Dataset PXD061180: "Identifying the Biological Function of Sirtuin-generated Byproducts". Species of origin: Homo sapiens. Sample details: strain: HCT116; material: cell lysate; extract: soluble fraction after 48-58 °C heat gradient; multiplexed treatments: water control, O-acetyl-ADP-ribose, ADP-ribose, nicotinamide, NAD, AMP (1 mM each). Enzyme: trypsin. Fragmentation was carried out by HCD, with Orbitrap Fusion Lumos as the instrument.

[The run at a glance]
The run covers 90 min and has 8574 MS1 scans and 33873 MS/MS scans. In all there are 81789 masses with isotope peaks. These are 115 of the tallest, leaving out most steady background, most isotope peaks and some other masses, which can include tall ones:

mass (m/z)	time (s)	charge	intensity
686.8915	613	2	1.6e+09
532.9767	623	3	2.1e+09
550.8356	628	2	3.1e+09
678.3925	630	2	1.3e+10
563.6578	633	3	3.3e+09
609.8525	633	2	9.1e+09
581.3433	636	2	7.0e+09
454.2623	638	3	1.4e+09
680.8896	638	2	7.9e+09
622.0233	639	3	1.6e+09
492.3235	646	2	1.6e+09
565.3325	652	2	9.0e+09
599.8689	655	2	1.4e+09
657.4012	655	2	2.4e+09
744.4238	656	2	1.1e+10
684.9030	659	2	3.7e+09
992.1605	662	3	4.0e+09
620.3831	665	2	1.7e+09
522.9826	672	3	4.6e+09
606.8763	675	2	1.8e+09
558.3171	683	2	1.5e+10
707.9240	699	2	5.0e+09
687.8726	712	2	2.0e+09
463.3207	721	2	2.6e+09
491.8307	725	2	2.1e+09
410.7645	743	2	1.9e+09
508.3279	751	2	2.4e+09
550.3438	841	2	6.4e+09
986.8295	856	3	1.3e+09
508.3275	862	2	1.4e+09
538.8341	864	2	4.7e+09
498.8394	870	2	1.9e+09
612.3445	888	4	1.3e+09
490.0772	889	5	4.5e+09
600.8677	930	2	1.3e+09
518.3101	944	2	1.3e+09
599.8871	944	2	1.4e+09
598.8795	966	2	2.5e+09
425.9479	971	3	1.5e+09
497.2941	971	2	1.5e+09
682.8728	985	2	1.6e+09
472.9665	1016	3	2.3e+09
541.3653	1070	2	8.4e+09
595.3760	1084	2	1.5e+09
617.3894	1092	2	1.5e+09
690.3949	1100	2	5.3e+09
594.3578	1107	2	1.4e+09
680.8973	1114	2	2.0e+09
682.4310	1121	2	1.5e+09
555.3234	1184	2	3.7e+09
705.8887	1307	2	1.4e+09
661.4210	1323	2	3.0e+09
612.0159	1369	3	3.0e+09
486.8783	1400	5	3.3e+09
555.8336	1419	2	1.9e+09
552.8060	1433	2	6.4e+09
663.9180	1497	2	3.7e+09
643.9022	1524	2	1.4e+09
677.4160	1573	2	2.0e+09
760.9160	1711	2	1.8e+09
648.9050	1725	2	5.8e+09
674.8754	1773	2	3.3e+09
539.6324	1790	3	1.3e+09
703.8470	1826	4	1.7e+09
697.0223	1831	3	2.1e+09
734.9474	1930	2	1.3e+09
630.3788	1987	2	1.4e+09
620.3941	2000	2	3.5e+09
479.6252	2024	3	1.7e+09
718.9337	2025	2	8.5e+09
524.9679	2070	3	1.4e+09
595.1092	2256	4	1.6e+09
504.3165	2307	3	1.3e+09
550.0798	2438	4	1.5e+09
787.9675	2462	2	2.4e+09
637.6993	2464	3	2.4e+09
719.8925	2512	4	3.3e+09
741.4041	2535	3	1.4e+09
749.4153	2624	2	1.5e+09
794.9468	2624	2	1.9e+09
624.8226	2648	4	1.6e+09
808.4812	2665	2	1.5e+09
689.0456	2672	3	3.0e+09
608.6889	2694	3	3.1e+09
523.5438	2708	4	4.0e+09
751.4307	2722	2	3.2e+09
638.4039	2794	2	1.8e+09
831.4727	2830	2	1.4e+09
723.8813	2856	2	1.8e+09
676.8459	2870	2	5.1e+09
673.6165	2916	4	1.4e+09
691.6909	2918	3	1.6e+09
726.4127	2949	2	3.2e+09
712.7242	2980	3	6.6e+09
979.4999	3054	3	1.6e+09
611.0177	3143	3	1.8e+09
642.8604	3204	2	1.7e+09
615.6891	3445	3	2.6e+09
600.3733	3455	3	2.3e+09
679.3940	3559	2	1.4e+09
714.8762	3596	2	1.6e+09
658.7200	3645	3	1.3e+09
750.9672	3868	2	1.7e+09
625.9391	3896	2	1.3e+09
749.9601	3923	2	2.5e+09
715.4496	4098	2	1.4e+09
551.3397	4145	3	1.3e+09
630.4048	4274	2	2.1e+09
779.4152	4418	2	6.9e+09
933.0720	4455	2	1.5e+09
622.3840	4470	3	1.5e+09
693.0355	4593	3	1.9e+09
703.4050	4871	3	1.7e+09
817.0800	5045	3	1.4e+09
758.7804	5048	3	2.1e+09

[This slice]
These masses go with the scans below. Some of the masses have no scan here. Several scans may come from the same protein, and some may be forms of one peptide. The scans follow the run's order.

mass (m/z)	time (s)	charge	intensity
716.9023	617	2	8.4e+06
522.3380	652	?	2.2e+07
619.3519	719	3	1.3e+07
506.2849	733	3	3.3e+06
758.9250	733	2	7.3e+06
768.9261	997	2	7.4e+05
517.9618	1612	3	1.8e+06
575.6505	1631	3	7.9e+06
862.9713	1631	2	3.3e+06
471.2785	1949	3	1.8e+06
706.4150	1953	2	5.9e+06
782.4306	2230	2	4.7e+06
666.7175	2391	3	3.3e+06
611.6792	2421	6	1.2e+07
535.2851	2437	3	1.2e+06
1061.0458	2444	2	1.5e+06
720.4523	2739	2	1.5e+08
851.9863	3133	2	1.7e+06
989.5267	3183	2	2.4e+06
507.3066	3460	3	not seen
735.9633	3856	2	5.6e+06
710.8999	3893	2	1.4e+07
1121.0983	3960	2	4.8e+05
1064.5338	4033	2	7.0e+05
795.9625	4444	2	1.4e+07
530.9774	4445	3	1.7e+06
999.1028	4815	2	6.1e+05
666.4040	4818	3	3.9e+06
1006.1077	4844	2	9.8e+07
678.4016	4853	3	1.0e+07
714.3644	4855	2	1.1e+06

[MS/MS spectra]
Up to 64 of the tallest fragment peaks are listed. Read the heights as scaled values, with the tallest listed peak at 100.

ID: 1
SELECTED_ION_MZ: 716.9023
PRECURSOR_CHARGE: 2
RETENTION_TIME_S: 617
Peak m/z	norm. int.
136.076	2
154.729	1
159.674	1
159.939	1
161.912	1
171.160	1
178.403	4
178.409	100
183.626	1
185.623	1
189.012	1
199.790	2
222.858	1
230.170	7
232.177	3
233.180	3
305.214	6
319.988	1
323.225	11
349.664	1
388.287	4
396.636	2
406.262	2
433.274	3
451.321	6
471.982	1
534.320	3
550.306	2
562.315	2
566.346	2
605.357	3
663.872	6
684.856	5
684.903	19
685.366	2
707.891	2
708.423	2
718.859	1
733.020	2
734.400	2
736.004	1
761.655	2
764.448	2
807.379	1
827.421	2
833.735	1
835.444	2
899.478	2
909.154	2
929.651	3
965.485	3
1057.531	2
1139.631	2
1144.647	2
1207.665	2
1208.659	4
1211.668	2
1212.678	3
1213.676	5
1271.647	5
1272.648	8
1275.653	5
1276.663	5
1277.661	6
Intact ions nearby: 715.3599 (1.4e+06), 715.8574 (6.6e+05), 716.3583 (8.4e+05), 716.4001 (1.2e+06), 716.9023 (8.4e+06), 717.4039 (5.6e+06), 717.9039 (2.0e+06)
Possible identities:
- (+304.21)-TQAETM(+15.99)K(+304.21) (prob. 90%)
Source protein: RAB6-interacting golgin (GORAB, Q5T7V8)
Fragment assignments: tag ion = 305.214 | b1 = 406.262 | y1 = 451.321 | b2 = 534.320 | b3 = 605.357 | p-CH4SO 2+ = 684.903 | p-H2O 2+ = 707.891 | b4 = 734.400 | y4-CH4SO = 764.448 | b5 = 835.444 | y5 = 899.478

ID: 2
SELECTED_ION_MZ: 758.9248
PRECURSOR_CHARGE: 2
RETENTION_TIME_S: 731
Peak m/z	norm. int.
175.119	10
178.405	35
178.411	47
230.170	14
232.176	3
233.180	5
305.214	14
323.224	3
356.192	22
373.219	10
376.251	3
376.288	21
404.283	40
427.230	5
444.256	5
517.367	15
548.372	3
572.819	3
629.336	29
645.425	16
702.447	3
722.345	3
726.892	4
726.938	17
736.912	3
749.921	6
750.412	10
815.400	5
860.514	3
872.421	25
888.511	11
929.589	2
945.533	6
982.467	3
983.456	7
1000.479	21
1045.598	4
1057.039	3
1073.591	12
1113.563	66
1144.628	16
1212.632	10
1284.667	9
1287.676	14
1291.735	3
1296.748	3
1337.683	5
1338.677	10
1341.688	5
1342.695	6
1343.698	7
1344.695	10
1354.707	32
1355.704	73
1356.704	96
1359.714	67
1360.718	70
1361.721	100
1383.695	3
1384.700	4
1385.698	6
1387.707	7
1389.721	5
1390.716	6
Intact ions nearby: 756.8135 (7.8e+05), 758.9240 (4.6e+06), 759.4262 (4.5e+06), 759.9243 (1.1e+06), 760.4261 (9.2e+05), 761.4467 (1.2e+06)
Possible identities:
- (+304.21)-VLQGGEGQAPTR (prob. 99%)
Source protein: Acetyl-CoA acetyltransferase, mitochondrial (ACAT1, P24752)
Fragment assignments: y1 = 175.119 | tag ion = 305.214 | y3-NH3 = 356.192 | y3 = 373.219 | a1 = 376.288 | b1 = 404.283 | y4-NH3 = 427.230 | y4 = 444.256 | b2 = 517.367 | y6 = 629.336 | b3 = 645.425 | b4 = 702.447 | p-H2O 2+ = 749.921 | p-NH3 2+ = 750.412 | y8 = 815.400 | a6 = 860.514 | y9 = 872.421 | b6 = 888.511 | b7 = 945.533 | y10-H2O = 982.467 | y10-NH3 = 983.456 | y10 = 1000.479 | a8 = 1045.598 | b8 = 1073.591 | y11 = 1113.563 | b9 = 1144.628

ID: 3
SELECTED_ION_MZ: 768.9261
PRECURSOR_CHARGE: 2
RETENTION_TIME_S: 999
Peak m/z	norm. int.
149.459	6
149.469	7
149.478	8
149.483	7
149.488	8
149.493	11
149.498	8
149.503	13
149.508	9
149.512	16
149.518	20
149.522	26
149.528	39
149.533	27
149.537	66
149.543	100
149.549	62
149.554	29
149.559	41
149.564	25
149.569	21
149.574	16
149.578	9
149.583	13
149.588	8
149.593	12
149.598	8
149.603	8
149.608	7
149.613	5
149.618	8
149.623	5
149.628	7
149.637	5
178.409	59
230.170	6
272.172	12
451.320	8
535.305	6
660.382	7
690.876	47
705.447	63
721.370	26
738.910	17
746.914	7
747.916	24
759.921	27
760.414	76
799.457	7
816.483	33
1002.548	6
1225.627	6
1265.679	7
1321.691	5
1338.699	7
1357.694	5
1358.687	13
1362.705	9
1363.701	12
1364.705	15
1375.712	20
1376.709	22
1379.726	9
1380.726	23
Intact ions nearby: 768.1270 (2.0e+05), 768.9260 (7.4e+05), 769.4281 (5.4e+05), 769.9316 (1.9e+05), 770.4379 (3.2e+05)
Possible identities: no confident match

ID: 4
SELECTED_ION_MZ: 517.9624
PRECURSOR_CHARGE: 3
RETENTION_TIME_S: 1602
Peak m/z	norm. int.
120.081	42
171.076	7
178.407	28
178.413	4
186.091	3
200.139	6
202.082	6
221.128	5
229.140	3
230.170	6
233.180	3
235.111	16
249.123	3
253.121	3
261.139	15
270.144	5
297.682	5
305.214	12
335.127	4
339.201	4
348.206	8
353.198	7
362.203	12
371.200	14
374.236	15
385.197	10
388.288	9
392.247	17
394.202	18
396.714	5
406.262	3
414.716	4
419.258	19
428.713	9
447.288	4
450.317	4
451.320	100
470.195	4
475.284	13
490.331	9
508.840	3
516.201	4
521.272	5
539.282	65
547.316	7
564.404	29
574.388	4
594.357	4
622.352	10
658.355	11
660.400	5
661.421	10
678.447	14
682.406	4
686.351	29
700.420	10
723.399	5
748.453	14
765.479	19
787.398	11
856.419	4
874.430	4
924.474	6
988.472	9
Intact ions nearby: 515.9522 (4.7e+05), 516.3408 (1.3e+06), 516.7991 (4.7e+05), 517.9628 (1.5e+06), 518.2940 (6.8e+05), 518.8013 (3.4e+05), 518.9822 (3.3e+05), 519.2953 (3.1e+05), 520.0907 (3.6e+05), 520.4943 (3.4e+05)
Possible identities:
- (+304.21)-SM(+15.99)FTSNLK(+304.21) (prob. 99%)
Source protein: Kelch repeat and BTB domain-containing protein 4 (KBTBD4, Q9NVX7)
Fragment assignments: immonium F = 120.081 | internal SN = 202.082 | internal FT-CO = 221.128 | internal FT = 249.123 | tag ion = 305.214 | y4-H2O 2+ = 374.236 | b1 = 392.247 | y1 = 451.320 | b2-CH4SO = 475.284 | b2-H2O = 521.272 | b2 = 539.282 | y2 = 564.404 | b3-CH4SO = 622.352 | a3 = 658.355 | y3-NH3 = 661.421 | y3 = 678.447 | b3 = 686.351 | b4-CH4SO = 723.399 | y4-NH3 = 748.453 | y4 = 765.479 | b4 = 787.398 | b5-H2O = 856.419 | b5 = 874.430 | b6-CH4SO = 924.474 | b6 = 988.472

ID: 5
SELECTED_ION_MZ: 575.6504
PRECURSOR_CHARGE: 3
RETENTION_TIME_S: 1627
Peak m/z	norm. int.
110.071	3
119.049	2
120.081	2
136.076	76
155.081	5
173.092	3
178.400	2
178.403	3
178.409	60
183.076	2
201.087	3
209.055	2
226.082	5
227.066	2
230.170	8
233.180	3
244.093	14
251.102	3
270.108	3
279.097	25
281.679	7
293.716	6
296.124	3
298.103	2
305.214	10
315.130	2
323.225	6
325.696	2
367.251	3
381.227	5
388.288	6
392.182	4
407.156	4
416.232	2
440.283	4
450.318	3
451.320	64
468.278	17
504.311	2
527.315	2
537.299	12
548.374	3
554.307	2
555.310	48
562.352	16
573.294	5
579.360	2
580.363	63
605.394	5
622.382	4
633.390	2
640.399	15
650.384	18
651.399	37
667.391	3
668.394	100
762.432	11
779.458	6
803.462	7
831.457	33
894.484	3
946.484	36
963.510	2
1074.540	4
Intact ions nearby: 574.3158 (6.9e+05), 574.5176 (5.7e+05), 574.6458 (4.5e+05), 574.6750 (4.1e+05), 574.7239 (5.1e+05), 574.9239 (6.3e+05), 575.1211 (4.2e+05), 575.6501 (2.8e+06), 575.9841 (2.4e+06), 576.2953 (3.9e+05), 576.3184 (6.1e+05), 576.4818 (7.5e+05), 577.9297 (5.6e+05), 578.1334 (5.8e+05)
Possible identities:
- (+304.21)-YSLYDQAEK(+304.21) (prob. 99%)
Source protein: 26S proteasome non-ATPase regulatory subunit 3 (PSMD3, O43242)
Fragment assignments: immonium Y = 136.076 | internal AE-CO = 173.092 | internal AE-H2O = 183.076 | internal AE = 201.087 | internal DQ = 244.093 | internal YD-CO = 251.102 | internal YD = 279.097 | y2-H2O 2+ = 281.679 | tag ion = 305.214 | internal DQA = 315.130 | y4-H2O 2+ = 381.227 | internal LYD = 392.182 | internal YDQ = 407.156 | a1 = 440.283 | y1 = 451.320 | b1 = 468.278 | a2 = 527.315 | b2-H2O = 537.299 | b2 = 555.310 | y2-H2O = 562.352 | y2 = 580.363 | y3-H2O = 633.390 | a3 = 640.399 | b3-H2O = 650.384 | y3 = 651.399 | b3 = 668.394 | y4-NH3 = 762.432 | y4 = 779.458 | a4 = 803.462 | b4 = 831.457 | y5 = 894.484 | b5 = 946.484 | b6 = 1074.540

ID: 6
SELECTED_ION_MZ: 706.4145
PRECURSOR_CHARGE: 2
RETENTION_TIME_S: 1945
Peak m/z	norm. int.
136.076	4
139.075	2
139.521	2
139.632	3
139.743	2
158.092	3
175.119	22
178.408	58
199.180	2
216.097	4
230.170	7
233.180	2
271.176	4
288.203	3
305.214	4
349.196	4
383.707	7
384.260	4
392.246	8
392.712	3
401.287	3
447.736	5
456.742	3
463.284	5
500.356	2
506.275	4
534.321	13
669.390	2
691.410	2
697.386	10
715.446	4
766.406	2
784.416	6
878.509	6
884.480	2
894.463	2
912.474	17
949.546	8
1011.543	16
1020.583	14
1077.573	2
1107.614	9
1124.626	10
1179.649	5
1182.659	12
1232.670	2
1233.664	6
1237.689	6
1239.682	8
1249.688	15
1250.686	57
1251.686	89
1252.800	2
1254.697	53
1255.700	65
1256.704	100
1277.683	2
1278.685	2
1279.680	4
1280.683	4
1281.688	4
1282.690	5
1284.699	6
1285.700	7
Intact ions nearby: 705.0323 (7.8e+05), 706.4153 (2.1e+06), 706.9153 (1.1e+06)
Possible identities:
- (+304.21)-SAAYSQVLLR (prob. 99%)
Source protein: HAUS augmin-like complex subunit 4 (HAUS4, Q9H6D7)
Fragment assignments: immonium Y = 136.076 | y1-NH3 = 158.092 | y1 = 175.119 | y2-NH3 = 271.176 | y2 = 288.203 | tag ion = 305.214 | y3-NH3 = 384.260 | b1 = 392.246 | y3 = 401.287 | b2 = 463.284 | y4 = 500.356 | b3 = 534.321 | a4 = 669.390 | b4 = 697.386 | y6 = 715.446 | b5-H2O = 766.406 | b5 = 784.416 | y7 = 878.509 | a6 = 884.480 | b6-H2O = 894.463 | b6 = 912.474 | y8 = 949.546 | b7 = 1011.543 | y9 = 1020.583 | b8 = 1124.626

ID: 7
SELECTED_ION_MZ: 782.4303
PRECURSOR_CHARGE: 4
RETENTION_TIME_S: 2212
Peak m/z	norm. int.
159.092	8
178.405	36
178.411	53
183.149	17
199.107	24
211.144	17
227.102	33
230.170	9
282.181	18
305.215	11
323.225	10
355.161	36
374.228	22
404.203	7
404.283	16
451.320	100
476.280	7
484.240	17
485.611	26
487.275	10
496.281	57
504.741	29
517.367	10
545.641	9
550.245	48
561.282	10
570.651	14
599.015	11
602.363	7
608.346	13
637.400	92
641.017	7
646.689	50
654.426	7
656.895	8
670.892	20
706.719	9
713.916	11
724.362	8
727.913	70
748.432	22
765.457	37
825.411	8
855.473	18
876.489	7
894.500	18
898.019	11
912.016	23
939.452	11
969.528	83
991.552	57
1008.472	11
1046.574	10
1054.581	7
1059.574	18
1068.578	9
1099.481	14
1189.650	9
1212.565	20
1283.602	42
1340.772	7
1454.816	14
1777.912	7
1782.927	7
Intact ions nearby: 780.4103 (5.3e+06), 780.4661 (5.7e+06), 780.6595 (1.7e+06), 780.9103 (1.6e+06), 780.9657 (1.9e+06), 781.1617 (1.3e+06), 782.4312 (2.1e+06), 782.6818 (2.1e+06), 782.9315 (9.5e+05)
Possible identities: unidentified

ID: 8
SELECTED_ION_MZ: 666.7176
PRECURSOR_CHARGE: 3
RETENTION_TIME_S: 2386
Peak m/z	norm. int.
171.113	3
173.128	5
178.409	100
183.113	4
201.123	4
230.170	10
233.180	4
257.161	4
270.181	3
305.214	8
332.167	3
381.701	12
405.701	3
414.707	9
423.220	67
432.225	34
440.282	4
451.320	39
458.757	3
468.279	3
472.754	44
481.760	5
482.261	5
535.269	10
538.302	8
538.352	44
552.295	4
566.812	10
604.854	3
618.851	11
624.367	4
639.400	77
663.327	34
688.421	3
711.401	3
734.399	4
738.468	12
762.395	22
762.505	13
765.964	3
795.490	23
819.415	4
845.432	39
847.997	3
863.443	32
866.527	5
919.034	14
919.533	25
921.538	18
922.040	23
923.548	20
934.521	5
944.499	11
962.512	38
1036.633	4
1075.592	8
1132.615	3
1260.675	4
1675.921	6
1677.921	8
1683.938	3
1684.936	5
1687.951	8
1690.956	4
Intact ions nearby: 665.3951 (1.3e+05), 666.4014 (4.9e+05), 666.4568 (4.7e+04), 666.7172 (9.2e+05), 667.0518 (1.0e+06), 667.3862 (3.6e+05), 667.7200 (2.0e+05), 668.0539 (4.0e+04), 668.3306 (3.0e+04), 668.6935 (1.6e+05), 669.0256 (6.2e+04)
Possible identities:
- (+304.21)-RGESLDLGVRC(+57.02)K(+304.21) (prob. 45%)
Source protein: Putative uncharacterized protein KIRREL3-AS3 (KIRREL3-AS3, Q8N7Y1), if the peptide is right
Fragment assignments: internal LGV = 270.181 | tag ion = 305.214 | y1 = 451.320 | b6-H2O 2+ = 472.754 | b6 2+ = 481.760 | b6 2+ isotope = 482.261 | b7 2+ = 538.302 | b8 2+ = 566.812 | b4 = 734.399 | y4 = 866.527 | y5 = 923.548 | a6 = 934.521 | b6-H2O = 944.499 | b6 = 962.512 | y6 = 1036.633 | b7 = 1075.592 | b8 = 1132.615

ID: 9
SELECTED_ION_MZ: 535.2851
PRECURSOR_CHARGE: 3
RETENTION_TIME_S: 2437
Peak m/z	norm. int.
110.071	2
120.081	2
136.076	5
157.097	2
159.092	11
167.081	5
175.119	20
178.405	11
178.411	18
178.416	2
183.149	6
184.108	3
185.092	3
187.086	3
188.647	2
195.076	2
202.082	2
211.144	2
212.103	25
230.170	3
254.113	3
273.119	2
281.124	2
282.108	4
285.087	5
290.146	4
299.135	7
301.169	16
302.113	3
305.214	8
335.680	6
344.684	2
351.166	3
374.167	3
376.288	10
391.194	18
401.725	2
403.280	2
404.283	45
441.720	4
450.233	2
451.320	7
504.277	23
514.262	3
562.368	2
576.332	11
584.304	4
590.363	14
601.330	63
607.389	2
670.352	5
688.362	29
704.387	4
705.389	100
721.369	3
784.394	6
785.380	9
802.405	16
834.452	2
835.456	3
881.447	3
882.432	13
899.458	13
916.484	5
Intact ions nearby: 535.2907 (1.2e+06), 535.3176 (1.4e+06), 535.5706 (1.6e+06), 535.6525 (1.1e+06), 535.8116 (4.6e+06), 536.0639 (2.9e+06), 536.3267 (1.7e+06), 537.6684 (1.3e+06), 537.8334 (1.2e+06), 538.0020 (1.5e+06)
Possible identities:
- (+304.21)-VWDPNSPLTDR (prob. 99%)
Source protein: Metastasis-associated protein MTA3 (MTA3, Q9BTC8)
Fragment assignments: internal SP-CO = 157.097 | immonium W = 159.092 | internal SP-H2O = 167.081 | y1 = 175.119 | internal PL-CO = 183.149 | internal PN-CO = 184.108 | internal SP = 185.092 | internal NS = 202.082 | internal PL = 211.144 | internal PN = 212.103 | y2-NH3 = 273.119 | internal PNS-H2O = 281.124 | y2 = 290.146 | internal PNS = 299.135 | y5 2+ = 301.169 | internal WD = 302.113 | tag ion = 305.214 | y6-H2O 2+ = 335.680 | y6 2+ = 344.684 | y3-NH3 = 374.167 | a1 = 376.288 | y3 = 391.194 | b1 = 404.283 | y8-NH3 2+ = 441.720 | y8 2+ = 450.233 | y4 = 504.277 | a2 = 562.368 | y5-NH3 = 584.304 | b2 = 590.363 | y5 = 601.330 | y6-H2O = 670.352 | y6 = 688.362 | b3 = 705.389 | y7-H2O = 784.394 | y7-NH3 = 785.380 | y7 = 802.405 | y8-H2O = 881.447 | y8-NH3 = 882.432 | y8 = 899.458 | b5 = 916.484

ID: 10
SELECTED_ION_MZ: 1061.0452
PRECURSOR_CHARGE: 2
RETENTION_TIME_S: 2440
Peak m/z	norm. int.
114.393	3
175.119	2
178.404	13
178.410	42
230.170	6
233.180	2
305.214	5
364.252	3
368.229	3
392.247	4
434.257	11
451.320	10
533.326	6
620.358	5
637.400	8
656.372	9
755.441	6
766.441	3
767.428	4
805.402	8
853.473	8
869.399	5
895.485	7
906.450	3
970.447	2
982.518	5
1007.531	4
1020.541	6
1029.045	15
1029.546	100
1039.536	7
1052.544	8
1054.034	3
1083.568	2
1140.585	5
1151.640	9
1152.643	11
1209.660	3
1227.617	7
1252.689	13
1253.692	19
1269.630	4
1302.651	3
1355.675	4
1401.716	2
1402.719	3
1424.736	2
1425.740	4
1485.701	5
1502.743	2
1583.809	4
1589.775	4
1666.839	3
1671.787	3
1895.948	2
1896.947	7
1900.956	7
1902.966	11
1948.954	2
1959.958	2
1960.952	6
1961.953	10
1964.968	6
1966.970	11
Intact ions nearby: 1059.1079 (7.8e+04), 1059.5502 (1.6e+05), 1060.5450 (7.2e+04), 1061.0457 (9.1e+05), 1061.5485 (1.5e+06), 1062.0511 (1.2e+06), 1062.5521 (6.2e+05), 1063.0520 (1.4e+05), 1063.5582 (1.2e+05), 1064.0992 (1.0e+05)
Possible identities:
- (+304.21)-SM(+15.99)GTGDTPGLEVPSSPLR (prob. 90%)
Source protein: Zinc finger C3HC-type protein 1 (ZC3HC1, Q86WB0)
Fragment assignments: y1 = 175.119 | tag ion = 305.214 | a1 = 364.252 | y3-NH3 = 368.229 | b1 = 392.247 | y6 = 656.372 | y7 = 755.441 | b6-CH4SO = 805.402 | b6 = 869.399 | b7-CH4SO = 906.450 | b7 = 970.447 | p-CH4SO 2+ = 1029.045 | y11 = 1151.640 | y11 isotope = 1152.643 | y12 = 1252.689 | y12 isotope = 1253.692 | b11-CH4SO = 1302.651 | b12-CH4SO = 1401.716 | b12-CH4SO isotope = 1402.719 | y14 = 1424.736 | y14 isotope = 1425.740

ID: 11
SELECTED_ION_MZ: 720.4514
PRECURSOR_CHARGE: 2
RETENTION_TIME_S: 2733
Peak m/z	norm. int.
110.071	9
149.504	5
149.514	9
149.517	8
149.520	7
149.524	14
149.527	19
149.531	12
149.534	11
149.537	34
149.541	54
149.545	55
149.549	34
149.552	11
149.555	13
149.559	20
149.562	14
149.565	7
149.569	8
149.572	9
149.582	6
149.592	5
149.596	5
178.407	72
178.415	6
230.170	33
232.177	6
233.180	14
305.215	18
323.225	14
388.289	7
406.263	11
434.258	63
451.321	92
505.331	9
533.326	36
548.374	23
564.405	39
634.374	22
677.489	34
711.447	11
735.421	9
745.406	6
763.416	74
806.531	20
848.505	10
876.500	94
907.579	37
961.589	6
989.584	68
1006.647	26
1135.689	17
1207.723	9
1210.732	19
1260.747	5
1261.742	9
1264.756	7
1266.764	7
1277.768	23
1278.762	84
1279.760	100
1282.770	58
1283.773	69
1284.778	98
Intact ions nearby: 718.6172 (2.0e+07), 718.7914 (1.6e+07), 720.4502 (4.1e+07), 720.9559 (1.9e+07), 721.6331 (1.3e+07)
Possible identities:
- (+304.21)-EVTELIK(+304.21) (prob. 99%)
Source protein: Transcription initiation factor IIA subunit 2 (GTF2A2, P52657)
Fragment assignments: tag ion = 305.215 | a1 = 406.263 | b1 = 434.258 | y1 = 451.321 | a2 = 505.331 | b2 = 533.326 | y2 = 564.405 | b3 = 634.374 | y3 = 677.489 | p-H2O 2+ = 711.447 | a4 = 735.421 | b4-H2O = 745.406 | b4 = 763.416 | y4 = 806.531 | a5 = 848.505 | b5 = 876.500 | y5 = 907.579 | a6 = 961.589 | b6 = 989.584 | y6 = 1006.647

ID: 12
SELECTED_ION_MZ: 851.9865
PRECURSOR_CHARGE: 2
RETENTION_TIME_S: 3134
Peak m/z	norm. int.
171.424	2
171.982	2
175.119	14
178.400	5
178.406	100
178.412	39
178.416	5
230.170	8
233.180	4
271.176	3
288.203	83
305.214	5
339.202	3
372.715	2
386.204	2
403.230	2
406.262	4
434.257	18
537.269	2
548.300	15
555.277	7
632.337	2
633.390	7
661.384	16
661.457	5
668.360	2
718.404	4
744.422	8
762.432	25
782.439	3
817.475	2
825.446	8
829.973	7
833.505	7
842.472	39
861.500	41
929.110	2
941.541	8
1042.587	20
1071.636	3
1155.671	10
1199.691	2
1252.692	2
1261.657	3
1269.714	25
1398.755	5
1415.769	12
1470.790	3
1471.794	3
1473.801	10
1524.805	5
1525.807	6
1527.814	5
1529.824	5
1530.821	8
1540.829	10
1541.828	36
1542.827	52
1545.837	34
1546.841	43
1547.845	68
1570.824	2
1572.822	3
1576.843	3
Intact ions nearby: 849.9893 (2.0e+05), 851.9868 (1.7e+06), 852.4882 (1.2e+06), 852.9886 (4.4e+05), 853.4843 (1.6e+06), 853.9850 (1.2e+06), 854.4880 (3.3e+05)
Possible identities:
- (+304.21)-ENITVPLQTDLR (prob. 99%)
Source protein: Serine/threonine-protein kinase/endoribonuclease IRE1 (ERN1, O75460)
Fragment assignments: y1 = 175.119 | y2-NH3 = 271.176 | y2 = 288.203 | tag ion = 305.214 | internal PLQ = 339.202 | y3-NH3 = 386.204 | y3 = 403.230 | a1 = 406.262 | b1 = 434.257 | b2 = 548.300 | internal PLQTD = 555.277 | y5 = 632.337 | a3 = 633.390 | b3 = 661.384 | internal PLQTDL = 668.360 | b4-H2O = 744.422 | b4 = 762.432 | y7-NH3 = 825.446 | a5 = 833.505 | y7 = 842.472 | b5 = 861.500 | y8 = 941.541 | y9 = 1042.587 | b7 = 1071.636 | y10 = 1155.671 | b8 = 1199.691 | y11-NH3 = 1252.692 | y11 = 1269.714 | b10-NH3 = 1398.755 | b10 = 1415.769

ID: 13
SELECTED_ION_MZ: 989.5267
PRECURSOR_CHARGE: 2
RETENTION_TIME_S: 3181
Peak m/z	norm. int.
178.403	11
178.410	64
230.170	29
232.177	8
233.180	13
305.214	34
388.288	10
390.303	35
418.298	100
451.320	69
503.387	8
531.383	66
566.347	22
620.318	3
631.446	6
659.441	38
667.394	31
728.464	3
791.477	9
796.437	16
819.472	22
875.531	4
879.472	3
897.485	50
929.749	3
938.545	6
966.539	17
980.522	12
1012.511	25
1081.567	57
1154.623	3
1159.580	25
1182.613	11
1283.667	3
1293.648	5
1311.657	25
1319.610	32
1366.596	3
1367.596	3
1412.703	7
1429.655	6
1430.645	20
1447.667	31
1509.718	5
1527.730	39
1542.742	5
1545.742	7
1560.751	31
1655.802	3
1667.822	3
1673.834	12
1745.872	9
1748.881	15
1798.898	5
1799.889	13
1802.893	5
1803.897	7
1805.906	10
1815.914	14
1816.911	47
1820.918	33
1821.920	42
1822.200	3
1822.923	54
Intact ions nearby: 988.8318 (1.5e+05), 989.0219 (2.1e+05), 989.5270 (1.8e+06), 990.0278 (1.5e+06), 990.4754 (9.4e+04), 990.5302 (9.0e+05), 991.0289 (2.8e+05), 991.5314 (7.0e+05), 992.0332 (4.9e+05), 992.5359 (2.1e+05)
Possible identities:
- (+304.21)-LIQC(+57.02)FDTETDK(+304.21) (prob. 99%)
Source protein: Kelch repeat and BTB domain-containing protein 4 (KBTBD4, Q9NVX7)
Fragment assignments: tag ion = 305.214 | a1 = 390.303 | b1 = 418.298 | y1 = 451.320 | a2 = 503.387 | b2 = 531.383 | y2 = 566.347 | a3 = 631.446 | b3 = 659.441 | y3 = 667.394 | a4 = 791.477 | y4 = 796.437 | b4 = 819.472 | y5-H2O = 879.472 | y5 = 897.485 | a5 = 938.545 | b5 = 966.539 | p-H2O 2+ = 980.522 | y6 = 1012.511 | b6 = 1081.567 | a7 = 1154.623 | y7 = 1159.580 | b7 = 1182.613 | a8 = 1283.667 | b8-H2O = 1293.648 | b8 = 1311.657 | y8 = 1319.610 | b9 = 1412.703 | y9-H2O = 1429.655 | y9-NH3 = 1430.645 | y9 = 1447.667 | b10-H2O = 1509.718 | b10 = 1527.730 | y10-H2O = 1542.742 | y10 = 1560.751

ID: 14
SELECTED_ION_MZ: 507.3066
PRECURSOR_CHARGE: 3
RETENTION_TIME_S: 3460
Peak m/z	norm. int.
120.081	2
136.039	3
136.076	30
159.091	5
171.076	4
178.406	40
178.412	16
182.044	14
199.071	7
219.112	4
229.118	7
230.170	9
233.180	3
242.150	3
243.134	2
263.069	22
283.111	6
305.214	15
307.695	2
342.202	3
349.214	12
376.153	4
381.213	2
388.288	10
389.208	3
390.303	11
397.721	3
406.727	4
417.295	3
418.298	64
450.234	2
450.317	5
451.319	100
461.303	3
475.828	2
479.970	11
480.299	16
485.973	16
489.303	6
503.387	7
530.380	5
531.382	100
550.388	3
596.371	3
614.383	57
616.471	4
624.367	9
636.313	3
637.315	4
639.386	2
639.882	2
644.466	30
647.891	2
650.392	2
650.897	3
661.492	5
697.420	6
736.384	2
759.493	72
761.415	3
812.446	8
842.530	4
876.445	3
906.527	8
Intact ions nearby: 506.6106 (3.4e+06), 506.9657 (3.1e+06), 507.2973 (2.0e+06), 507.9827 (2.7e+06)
Possible identities:
- (+304.21)-LLLDM(+15.99)YK(+304.21) (prob. 99%)
Source protein: E3 ubiquitin-protein ligase BRE1B (RNF40, O75150)
Fragment assignments: immonium Y = 136.076 | internal LD = 229.118 | internal DM(+15.99) = 263.069 | tag ion = 305.214 | y2 2+ = 307.695 | internal LLD = 342.202 | y3-CH4SO 2+ = 349.214 | internal LDM(+15.99) = 376.153 | y3 2+ = 381.213 | a1 = 390.303 | b1 = 418.298 | y1 = 451.319 | p-CH4SO 3+ = 485.973 | a2 = 503.387 | b2 = 531.382 | y2-H2O = 596.371 | y2 = 614.383 | a3 = 616.471 | b3 = 644.466 | y3-CH4SO = 697.420 | b4 = 759.493 | y3 = 761.415 | y4-CH4SO = 812.446 | b5-CH4SO = 842.530 | y4 = 876.445 | b5 = 906.527

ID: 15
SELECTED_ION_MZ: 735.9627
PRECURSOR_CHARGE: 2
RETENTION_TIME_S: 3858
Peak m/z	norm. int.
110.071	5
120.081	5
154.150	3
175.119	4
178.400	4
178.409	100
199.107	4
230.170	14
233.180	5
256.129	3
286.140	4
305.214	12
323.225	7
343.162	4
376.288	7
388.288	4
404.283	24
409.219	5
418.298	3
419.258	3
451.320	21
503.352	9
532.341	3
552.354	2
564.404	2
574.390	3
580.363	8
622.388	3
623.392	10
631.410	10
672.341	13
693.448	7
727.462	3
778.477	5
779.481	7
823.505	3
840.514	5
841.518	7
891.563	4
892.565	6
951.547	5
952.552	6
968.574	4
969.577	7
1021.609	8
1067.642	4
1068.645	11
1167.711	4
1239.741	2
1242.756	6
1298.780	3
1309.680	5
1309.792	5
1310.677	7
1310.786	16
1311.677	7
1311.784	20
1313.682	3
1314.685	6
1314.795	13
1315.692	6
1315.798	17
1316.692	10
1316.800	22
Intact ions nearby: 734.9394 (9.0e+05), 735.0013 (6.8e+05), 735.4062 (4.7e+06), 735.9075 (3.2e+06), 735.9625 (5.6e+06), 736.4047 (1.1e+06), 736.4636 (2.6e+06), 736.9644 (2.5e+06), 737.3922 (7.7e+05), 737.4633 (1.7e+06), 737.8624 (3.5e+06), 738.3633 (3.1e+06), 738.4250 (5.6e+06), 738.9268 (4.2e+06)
Possible identities:
- (+304.21)-VVQFLEK(+304.21) (prob. 99%)
Source protein: Serine/threonine-protein phosphatase 2A 56 kDa regulatory subunit delta isoform (PPP2R5D, Q14738) (or a close relative)
Fragment assignments: immonium F = 120.081 | tag ion = 305.214 | a1 = 376.288 | b1 = 404.283 | y1 = 451.320 | b2 = 503.352 | y2 = 580.363 | b3 = 631.410 | y3 = 693.448 | b4 = 778.477 | y4 = 840.514 | b5 = 891.563 | y5-NH3 = 951.547 | y5 = 968.574 | y6 = 1067.642

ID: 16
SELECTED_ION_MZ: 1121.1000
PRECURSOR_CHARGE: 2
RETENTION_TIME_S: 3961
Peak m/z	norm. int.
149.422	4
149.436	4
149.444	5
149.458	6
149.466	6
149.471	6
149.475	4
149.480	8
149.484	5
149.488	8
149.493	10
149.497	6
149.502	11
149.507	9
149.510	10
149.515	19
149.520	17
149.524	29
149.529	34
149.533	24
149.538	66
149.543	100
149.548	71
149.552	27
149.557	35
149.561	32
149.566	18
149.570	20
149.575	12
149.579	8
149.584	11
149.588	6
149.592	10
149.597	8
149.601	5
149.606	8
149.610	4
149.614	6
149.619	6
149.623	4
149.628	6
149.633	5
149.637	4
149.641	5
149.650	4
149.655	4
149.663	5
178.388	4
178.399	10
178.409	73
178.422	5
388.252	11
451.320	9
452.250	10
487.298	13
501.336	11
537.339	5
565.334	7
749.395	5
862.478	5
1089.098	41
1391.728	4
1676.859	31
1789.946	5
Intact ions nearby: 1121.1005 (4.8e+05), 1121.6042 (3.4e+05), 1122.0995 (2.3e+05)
Possible identities:
- (+304.21)-M(+15.99)IPSTSQTFLVNDLAAGR (prob. 60%)
Source protein: Leucine-rich repeat and fibronectin type III domain-containing protein 1 (LRFN1, Q9P244), if the peptide is right
Fragment assignments: b1 = 452.250 | y5 = 487.298 | b2-CH4SO = 501.336 | a2 = 537.339 | b2 = 565.334 | p-CH4SO 2+ = 1089.098 | y13 = 1391.728 | y16 = 1676.859 | y17 = 1789.946

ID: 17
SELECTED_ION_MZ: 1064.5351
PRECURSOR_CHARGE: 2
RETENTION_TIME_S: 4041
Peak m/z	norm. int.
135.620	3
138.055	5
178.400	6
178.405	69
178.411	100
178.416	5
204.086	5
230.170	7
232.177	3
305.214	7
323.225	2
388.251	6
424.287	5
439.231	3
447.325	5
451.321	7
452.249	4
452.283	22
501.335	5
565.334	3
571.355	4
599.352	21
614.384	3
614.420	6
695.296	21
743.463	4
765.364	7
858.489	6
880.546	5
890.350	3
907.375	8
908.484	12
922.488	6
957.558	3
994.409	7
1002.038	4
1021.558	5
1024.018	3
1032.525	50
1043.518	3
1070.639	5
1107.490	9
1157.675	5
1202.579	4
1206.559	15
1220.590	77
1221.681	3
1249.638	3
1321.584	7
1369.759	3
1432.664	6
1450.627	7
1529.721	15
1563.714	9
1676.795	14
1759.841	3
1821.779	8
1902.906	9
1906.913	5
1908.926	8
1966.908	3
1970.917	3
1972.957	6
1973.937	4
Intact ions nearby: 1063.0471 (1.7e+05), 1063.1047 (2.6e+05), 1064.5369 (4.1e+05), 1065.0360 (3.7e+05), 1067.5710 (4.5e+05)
Possible identities:
- (+304.21)-FFPPDPGQLQEEYTR (prob. 90%)
Source protein: FERM, ARHGEF and pleckstrin domain-containing protein 2 (FARP2, O94887)
Fragment assignments: tag ion = 305.214 | a1 = 424.287 | y3 = 439.231 | b1 = 452.283 | a2 = 571.355 | b2 = 599.352 | y13 2+ = 765.364 | b5 = 908.484 | y10-H2O = 1202.579 | y10 = 1220.590 | y12 = 1432.664 | y13 = 1529.721 | y14 = 1676.795
Apparently also in the isolation window: (+304.21)-M(+15.99)IIEDVLSPDTC(+57.02)VC(+57.02)R [z=2] - b2 = 565.334 | y5 = 695.296 | y7 = 907.375 | b5 = 922.488 | y8 = 994.409 | b6 = 1021.558 | y9 = 1107.490 | y10 = 1206.559 | b8 = 1221.681 | y11 = 1321.584 | y12 = 1450.627 | y13 = 1563.714

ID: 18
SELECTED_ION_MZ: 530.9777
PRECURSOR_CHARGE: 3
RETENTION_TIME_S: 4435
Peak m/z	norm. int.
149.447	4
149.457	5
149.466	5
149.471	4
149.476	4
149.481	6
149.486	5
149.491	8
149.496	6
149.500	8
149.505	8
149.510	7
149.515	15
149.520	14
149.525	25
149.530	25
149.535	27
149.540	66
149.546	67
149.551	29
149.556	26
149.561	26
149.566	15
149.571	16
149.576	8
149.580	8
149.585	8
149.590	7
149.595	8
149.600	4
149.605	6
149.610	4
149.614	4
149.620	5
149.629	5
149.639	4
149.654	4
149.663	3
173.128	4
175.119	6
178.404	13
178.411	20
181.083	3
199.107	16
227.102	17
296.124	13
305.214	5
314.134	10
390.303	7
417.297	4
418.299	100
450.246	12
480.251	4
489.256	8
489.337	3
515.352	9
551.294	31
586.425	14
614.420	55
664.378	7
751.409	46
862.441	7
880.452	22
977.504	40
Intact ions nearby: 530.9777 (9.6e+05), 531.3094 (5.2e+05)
Possible identities:
- (+304.21)-LPVPESITGFAR (prob. 99%)
Source protein: CDGSH iron-sulfur domain-containing protein 2 (CISD2, Q8N5K1)
Fragment assignments: y1 = 175.119 | internal PES-H2O = 296.124 | tag ion = 305.214 | internal PES = 314.134 | a1 = 390.303 | b1 = 418.299 | y4 = 450.246 | y9-H2O 2+ = 480.251 | y9 2+ = 489.256 | b2 = 515.352 | y5 = 551.294 | a3 = 586.425 | b3 = 614.420 | y6 = 664.378 | y7 = 751.409 | y8-H2O = 862.441 | y8 = 880.452 | y9 = 977.504

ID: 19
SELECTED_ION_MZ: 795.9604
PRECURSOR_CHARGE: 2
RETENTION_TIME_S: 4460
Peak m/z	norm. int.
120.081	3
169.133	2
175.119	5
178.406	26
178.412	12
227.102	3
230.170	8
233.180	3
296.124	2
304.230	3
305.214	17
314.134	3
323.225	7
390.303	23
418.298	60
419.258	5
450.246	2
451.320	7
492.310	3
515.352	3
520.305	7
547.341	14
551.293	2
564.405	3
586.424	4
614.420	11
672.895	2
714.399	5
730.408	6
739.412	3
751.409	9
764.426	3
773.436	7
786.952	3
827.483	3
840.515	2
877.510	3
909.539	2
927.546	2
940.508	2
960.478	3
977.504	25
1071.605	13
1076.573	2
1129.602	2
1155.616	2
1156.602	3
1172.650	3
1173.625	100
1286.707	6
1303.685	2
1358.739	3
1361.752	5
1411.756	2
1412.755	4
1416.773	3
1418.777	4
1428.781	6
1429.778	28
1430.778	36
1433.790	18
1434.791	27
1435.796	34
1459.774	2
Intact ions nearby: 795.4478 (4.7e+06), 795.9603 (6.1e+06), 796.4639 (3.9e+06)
The same neutral mass as scan 18, at another charge and at about the same time. Shared peaks include that scan's b1, b2, b3, y1, y4, y5, y7 and y9.
Possible identities:
- (+304.21)-LPVPESITGFAR (prob. 99%)
Source protein: CDGSH iron-sulfur domain-containing protein 2 (CISD2, Q8N5K1)
Fragment assignments: immonium F = 120.081 | y1 = 175.119 | internal PE = 227.102 | internal PES-H2O = 296.124 | tag ion = 305.214 | internal PES = 314.134 | a1 = 390.303 | b1 = 418.298 | y4 = 450.246 | b2 = 515.352 | y5 = 551.293 | a3 = 586.424 | b3 = 614.420 | y7 = 751.409 | p-H2O 2+ = 786.952 | b5 = 840.515 | b6-H2O = 909.539 | b6 = 927.546 | y9-NH3 = 960.478 | y9 = 977.504 | y10 = 1076.573 | y11-H2O = 1155.616 | y11-NH3 = 1156.602 | y11 = 1173.625

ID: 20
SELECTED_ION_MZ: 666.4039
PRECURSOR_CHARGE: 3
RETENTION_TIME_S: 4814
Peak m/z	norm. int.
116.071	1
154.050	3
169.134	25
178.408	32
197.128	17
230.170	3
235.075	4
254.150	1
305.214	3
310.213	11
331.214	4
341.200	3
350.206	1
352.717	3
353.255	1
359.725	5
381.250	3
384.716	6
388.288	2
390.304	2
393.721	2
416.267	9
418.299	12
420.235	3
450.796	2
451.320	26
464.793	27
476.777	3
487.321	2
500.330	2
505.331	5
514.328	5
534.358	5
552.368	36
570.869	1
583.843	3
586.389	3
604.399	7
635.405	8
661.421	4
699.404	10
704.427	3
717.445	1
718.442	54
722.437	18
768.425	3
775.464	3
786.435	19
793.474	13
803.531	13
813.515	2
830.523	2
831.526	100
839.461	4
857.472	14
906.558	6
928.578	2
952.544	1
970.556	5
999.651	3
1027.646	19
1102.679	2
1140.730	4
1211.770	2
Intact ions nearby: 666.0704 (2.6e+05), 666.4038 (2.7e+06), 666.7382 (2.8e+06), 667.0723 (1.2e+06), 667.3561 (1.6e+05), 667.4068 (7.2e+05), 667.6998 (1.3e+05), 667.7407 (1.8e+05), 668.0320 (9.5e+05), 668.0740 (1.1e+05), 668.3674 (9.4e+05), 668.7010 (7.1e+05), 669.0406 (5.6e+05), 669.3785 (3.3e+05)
Possible identities:
- (+304.21)-ISVGGLPVLASM(+15.99)TK(+304.21) (prob. 99%)
Source protein: Soluble calcium-activated nucleotidase 1 (CANT1, Q8WVQ1)
Fragment assignments: internal PV-CO = 169.134 | internal PV = 197.128 | internal SM(+15.99) = 235.075 | tag ion = 305.214 | internal LPV = 310.213 | y3-H2O 2+ = 341.200 | y3 2+ = 350.206 | internal PVLA = 381.250 | y4-H2O 2+ = 384.716 | a1 = 390.304 | y4 2+ = 393.721 | b1 = 418.299 | y5-H2O 2+ = 420.235 | y1 = 451.320 | y6-H2O 2+ = 476.777 | b2-H2O = 487.321 | b2 = 505.331 | y2-H2O = 534.358 | y2 = 552.368 | y8 2+ = 583.843 | b3-H2O = 586.389 | b3 = 604.399 | y3-CH4SO = 635.405 | b4 = 661.421 | y3 = 699.404 | b5 = 718.442 | y4-CH4SO = 722.437 | y4-H2O = 768.425 | y4 = 786.435 | y5-CH4SO = 793.474 | a6 = 803.531 | b6-H2O = 813.515 | b6 = 831.526 | y5-H2O = 839.461 | y5 = 857.472 | y6-CH4SO = 906.558 | b7 = 928.578 | y6-H2O = 952.544 | y6 = 970.556 | a8 = 999.651 | b8 = 1027.646 | y8-CH4SO = 1102.679 | b9 = 1140.730 | b10 = 1211.770

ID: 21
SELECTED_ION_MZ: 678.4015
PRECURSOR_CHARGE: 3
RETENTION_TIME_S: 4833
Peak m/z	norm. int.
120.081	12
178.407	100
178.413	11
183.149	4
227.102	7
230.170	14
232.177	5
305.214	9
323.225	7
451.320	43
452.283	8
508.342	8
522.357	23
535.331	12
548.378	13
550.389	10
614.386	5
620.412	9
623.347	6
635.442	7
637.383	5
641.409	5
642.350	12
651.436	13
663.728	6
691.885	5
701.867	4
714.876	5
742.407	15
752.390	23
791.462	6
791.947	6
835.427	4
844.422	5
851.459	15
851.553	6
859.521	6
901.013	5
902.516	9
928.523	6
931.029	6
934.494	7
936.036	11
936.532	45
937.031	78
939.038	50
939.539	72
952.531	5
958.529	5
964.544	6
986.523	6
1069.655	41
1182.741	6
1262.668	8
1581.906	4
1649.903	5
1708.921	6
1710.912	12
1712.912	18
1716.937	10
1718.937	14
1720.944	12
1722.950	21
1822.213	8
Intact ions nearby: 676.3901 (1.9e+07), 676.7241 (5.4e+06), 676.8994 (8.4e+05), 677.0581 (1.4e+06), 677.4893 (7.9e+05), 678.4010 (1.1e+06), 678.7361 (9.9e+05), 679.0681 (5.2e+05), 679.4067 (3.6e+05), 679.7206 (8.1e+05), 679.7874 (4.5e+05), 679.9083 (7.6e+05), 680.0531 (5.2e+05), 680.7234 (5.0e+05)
Possible identities: no confident match

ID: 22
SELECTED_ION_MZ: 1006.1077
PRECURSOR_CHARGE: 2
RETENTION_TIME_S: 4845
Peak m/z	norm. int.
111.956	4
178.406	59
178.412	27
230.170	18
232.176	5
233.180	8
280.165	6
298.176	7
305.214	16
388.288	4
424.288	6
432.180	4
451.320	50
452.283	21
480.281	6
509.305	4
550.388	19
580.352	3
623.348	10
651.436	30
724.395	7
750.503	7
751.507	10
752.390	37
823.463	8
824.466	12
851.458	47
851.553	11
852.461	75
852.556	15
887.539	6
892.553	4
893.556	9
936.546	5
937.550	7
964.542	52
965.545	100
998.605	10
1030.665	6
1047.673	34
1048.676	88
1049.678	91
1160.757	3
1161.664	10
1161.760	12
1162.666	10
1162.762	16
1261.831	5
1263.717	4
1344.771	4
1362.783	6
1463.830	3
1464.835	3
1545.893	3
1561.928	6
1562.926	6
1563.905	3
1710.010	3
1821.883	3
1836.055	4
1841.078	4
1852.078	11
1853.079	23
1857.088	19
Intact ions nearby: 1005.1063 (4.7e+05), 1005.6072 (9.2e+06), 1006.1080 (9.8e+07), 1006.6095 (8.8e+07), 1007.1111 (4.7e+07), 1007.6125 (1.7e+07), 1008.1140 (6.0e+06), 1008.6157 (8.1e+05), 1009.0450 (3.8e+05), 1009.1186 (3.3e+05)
Possible identities:
- (+304.21)-FGNEVIPVTVTVK(+304.21) (prob. 99%)
Source protein: Acetyl-CoA acetyltransferase, mitochondrial (ACAT1, P24752)
Fragment assignments: internal PVT-H2O = 280.165 | internal PVT = 298.176 | tag ion = 305.214 | a1 = 424.288 | y1 = 451.320 | b1 = 452.283 | b2 = 509.305 | y2 = 550.388 | b3 = 623.348 | y3 = 651.436 | a4 = 724.395 | y4 = 750.503 | b4 = 752.390 | a5 = 823.463 | b5 = 851.458 | y5 = 851.553 | a6 = 936.546 | b6 = 964.542 | y7 = 1047.673 | y8 = 1160.757

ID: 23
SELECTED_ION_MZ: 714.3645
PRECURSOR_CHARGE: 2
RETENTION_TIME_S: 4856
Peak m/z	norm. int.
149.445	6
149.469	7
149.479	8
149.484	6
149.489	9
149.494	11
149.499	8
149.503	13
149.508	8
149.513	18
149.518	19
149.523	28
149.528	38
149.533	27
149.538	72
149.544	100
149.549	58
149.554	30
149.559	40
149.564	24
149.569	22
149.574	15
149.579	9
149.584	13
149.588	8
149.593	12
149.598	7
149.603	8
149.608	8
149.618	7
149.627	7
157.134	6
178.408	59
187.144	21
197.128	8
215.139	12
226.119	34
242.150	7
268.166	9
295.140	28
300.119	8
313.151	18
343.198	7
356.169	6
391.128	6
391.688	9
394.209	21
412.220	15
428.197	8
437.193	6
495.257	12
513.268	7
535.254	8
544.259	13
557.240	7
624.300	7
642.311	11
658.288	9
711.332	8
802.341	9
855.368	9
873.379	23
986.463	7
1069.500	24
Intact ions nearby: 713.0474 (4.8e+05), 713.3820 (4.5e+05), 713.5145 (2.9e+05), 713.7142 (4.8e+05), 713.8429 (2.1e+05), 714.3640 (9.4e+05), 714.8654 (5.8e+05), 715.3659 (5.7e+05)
Possible identities: no confident match

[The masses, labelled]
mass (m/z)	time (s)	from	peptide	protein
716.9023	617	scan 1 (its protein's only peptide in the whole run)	(+304.21)-TQAETM(+15.99)K(+304.21)	GORAB (rests on one peptide)
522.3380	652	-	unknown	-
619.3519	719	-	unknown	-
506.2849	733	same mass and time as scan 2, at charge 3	(+304.21)-VLQGGEGQAPTR	ACAT1
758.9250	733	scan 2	(+304.21)-VLQGGEGQAPTR	ACAT1
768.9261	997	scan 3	unknown	-
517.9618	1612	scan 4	(+304.21)-SM(+15.99)FTSNLK(+304.21)	KBTBD4
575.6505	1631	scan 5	(+304.21)-YSLYDQAEK(+304.21)	PSMD3
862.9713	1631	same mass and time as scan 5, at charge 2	(+304.21)-YSLYDQAEK(+304.21)	PSMD3
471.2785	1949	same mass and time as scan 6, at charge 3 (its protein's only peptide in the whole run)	(+304.21)-SAAYSQVLLR	HAUS4 (rests on one peptide)
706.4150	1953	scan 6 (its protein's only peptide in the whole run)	(+304.21)-SAAYSQVLLR	HAUS4 (rests on one peptide)
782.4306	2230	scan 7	unknown	-
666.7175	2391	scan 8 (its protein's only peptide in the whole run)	(+304.21)-RGESLDLGVRC(+57.02)K(+304.21) (only a guess)	KIRREL3-AS3, if the peptide is right (rests on one peptide)
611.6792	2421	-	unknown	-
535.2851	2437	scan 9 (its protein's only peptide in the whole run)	(+304.21)-VWDPNSPLTDR	MTA3 (rests on one peptide)
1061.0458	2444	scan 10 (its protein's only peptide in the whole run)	(+304.21)-SM(+15.99)GTGDTPGLEVPSSPLR	ZC3HC1 (rests on one peptide)
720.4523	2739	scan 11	(+304.21)-EVTELIK(+304.21)	GTF2A2
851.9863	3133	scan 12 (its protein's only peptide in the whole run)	(+304.21)-ENITVPLQTDLR	ERN1 (rests on one peptide)
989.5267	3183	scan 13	(+304.21)-LIQC(+57.02)FDTETDK(+304.21)	KBTBD4
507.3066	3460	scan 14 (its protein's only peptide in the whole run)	(+304.21)-LLLDM(+15.99)YK(+304.21)	RNF40 (rests on one peptide)
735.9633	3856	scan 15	(+304.21)-VVQFLEK(+304.21)	PPP2R5D (or a close relative)
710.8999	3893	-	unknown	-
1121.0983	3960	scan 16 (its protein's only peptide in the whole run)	(+304.21)-M(+15.99)IPSTSQTFLVNDLAAGR (uncertain)	LRFN1, if the peptide is right (rests on one peptide)
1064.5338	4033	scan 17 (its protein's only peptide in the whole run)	(+304.21)-FFPPDPGQLQEEYTR	FARP2 (rests on one peptide)
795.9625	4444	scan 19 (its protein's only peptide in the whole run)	(+304.21)-LPVPESITGFAR	CISD2 (rests on one peptide)
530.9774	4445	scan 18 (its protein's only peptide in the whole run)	(+304.21)-LPVPESITGFAR	CISD2 (rests on one peptide)
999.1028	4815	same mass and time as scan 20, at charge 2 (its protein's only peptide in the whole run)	(+304.21)-ISVGGLPVLASM(+15.99)TK(+304.21)	CANT1 (rests on one peptide)
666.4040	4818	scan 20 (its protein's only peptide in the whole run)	(+304.21)-ISVGGLPVLASM(+15.99)TK(+304.21)	CANT1 (rests on one peptide)
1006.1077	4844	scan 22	(+304.21)-FGNEVIPVTVTVK(+304.21)	ACAT1
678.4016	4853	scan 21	unknown	-
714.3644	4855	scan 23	unknown	-

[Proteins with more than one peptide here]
- Scans 2 and 22: 2 peptides of Acetyl-CoA acetyltransferase, mitochondrial (ACAT1, P24752). These scans cover residues 94-105 and 231-243 of its 427 residues.
- Scans 4 and 13: 2 peptides of Kelch repeat and BTB domain-containing protein 4 (KBTBD4, Q9NVX7). These scans cover residues 88-95 and 415-425 of its 534 residues.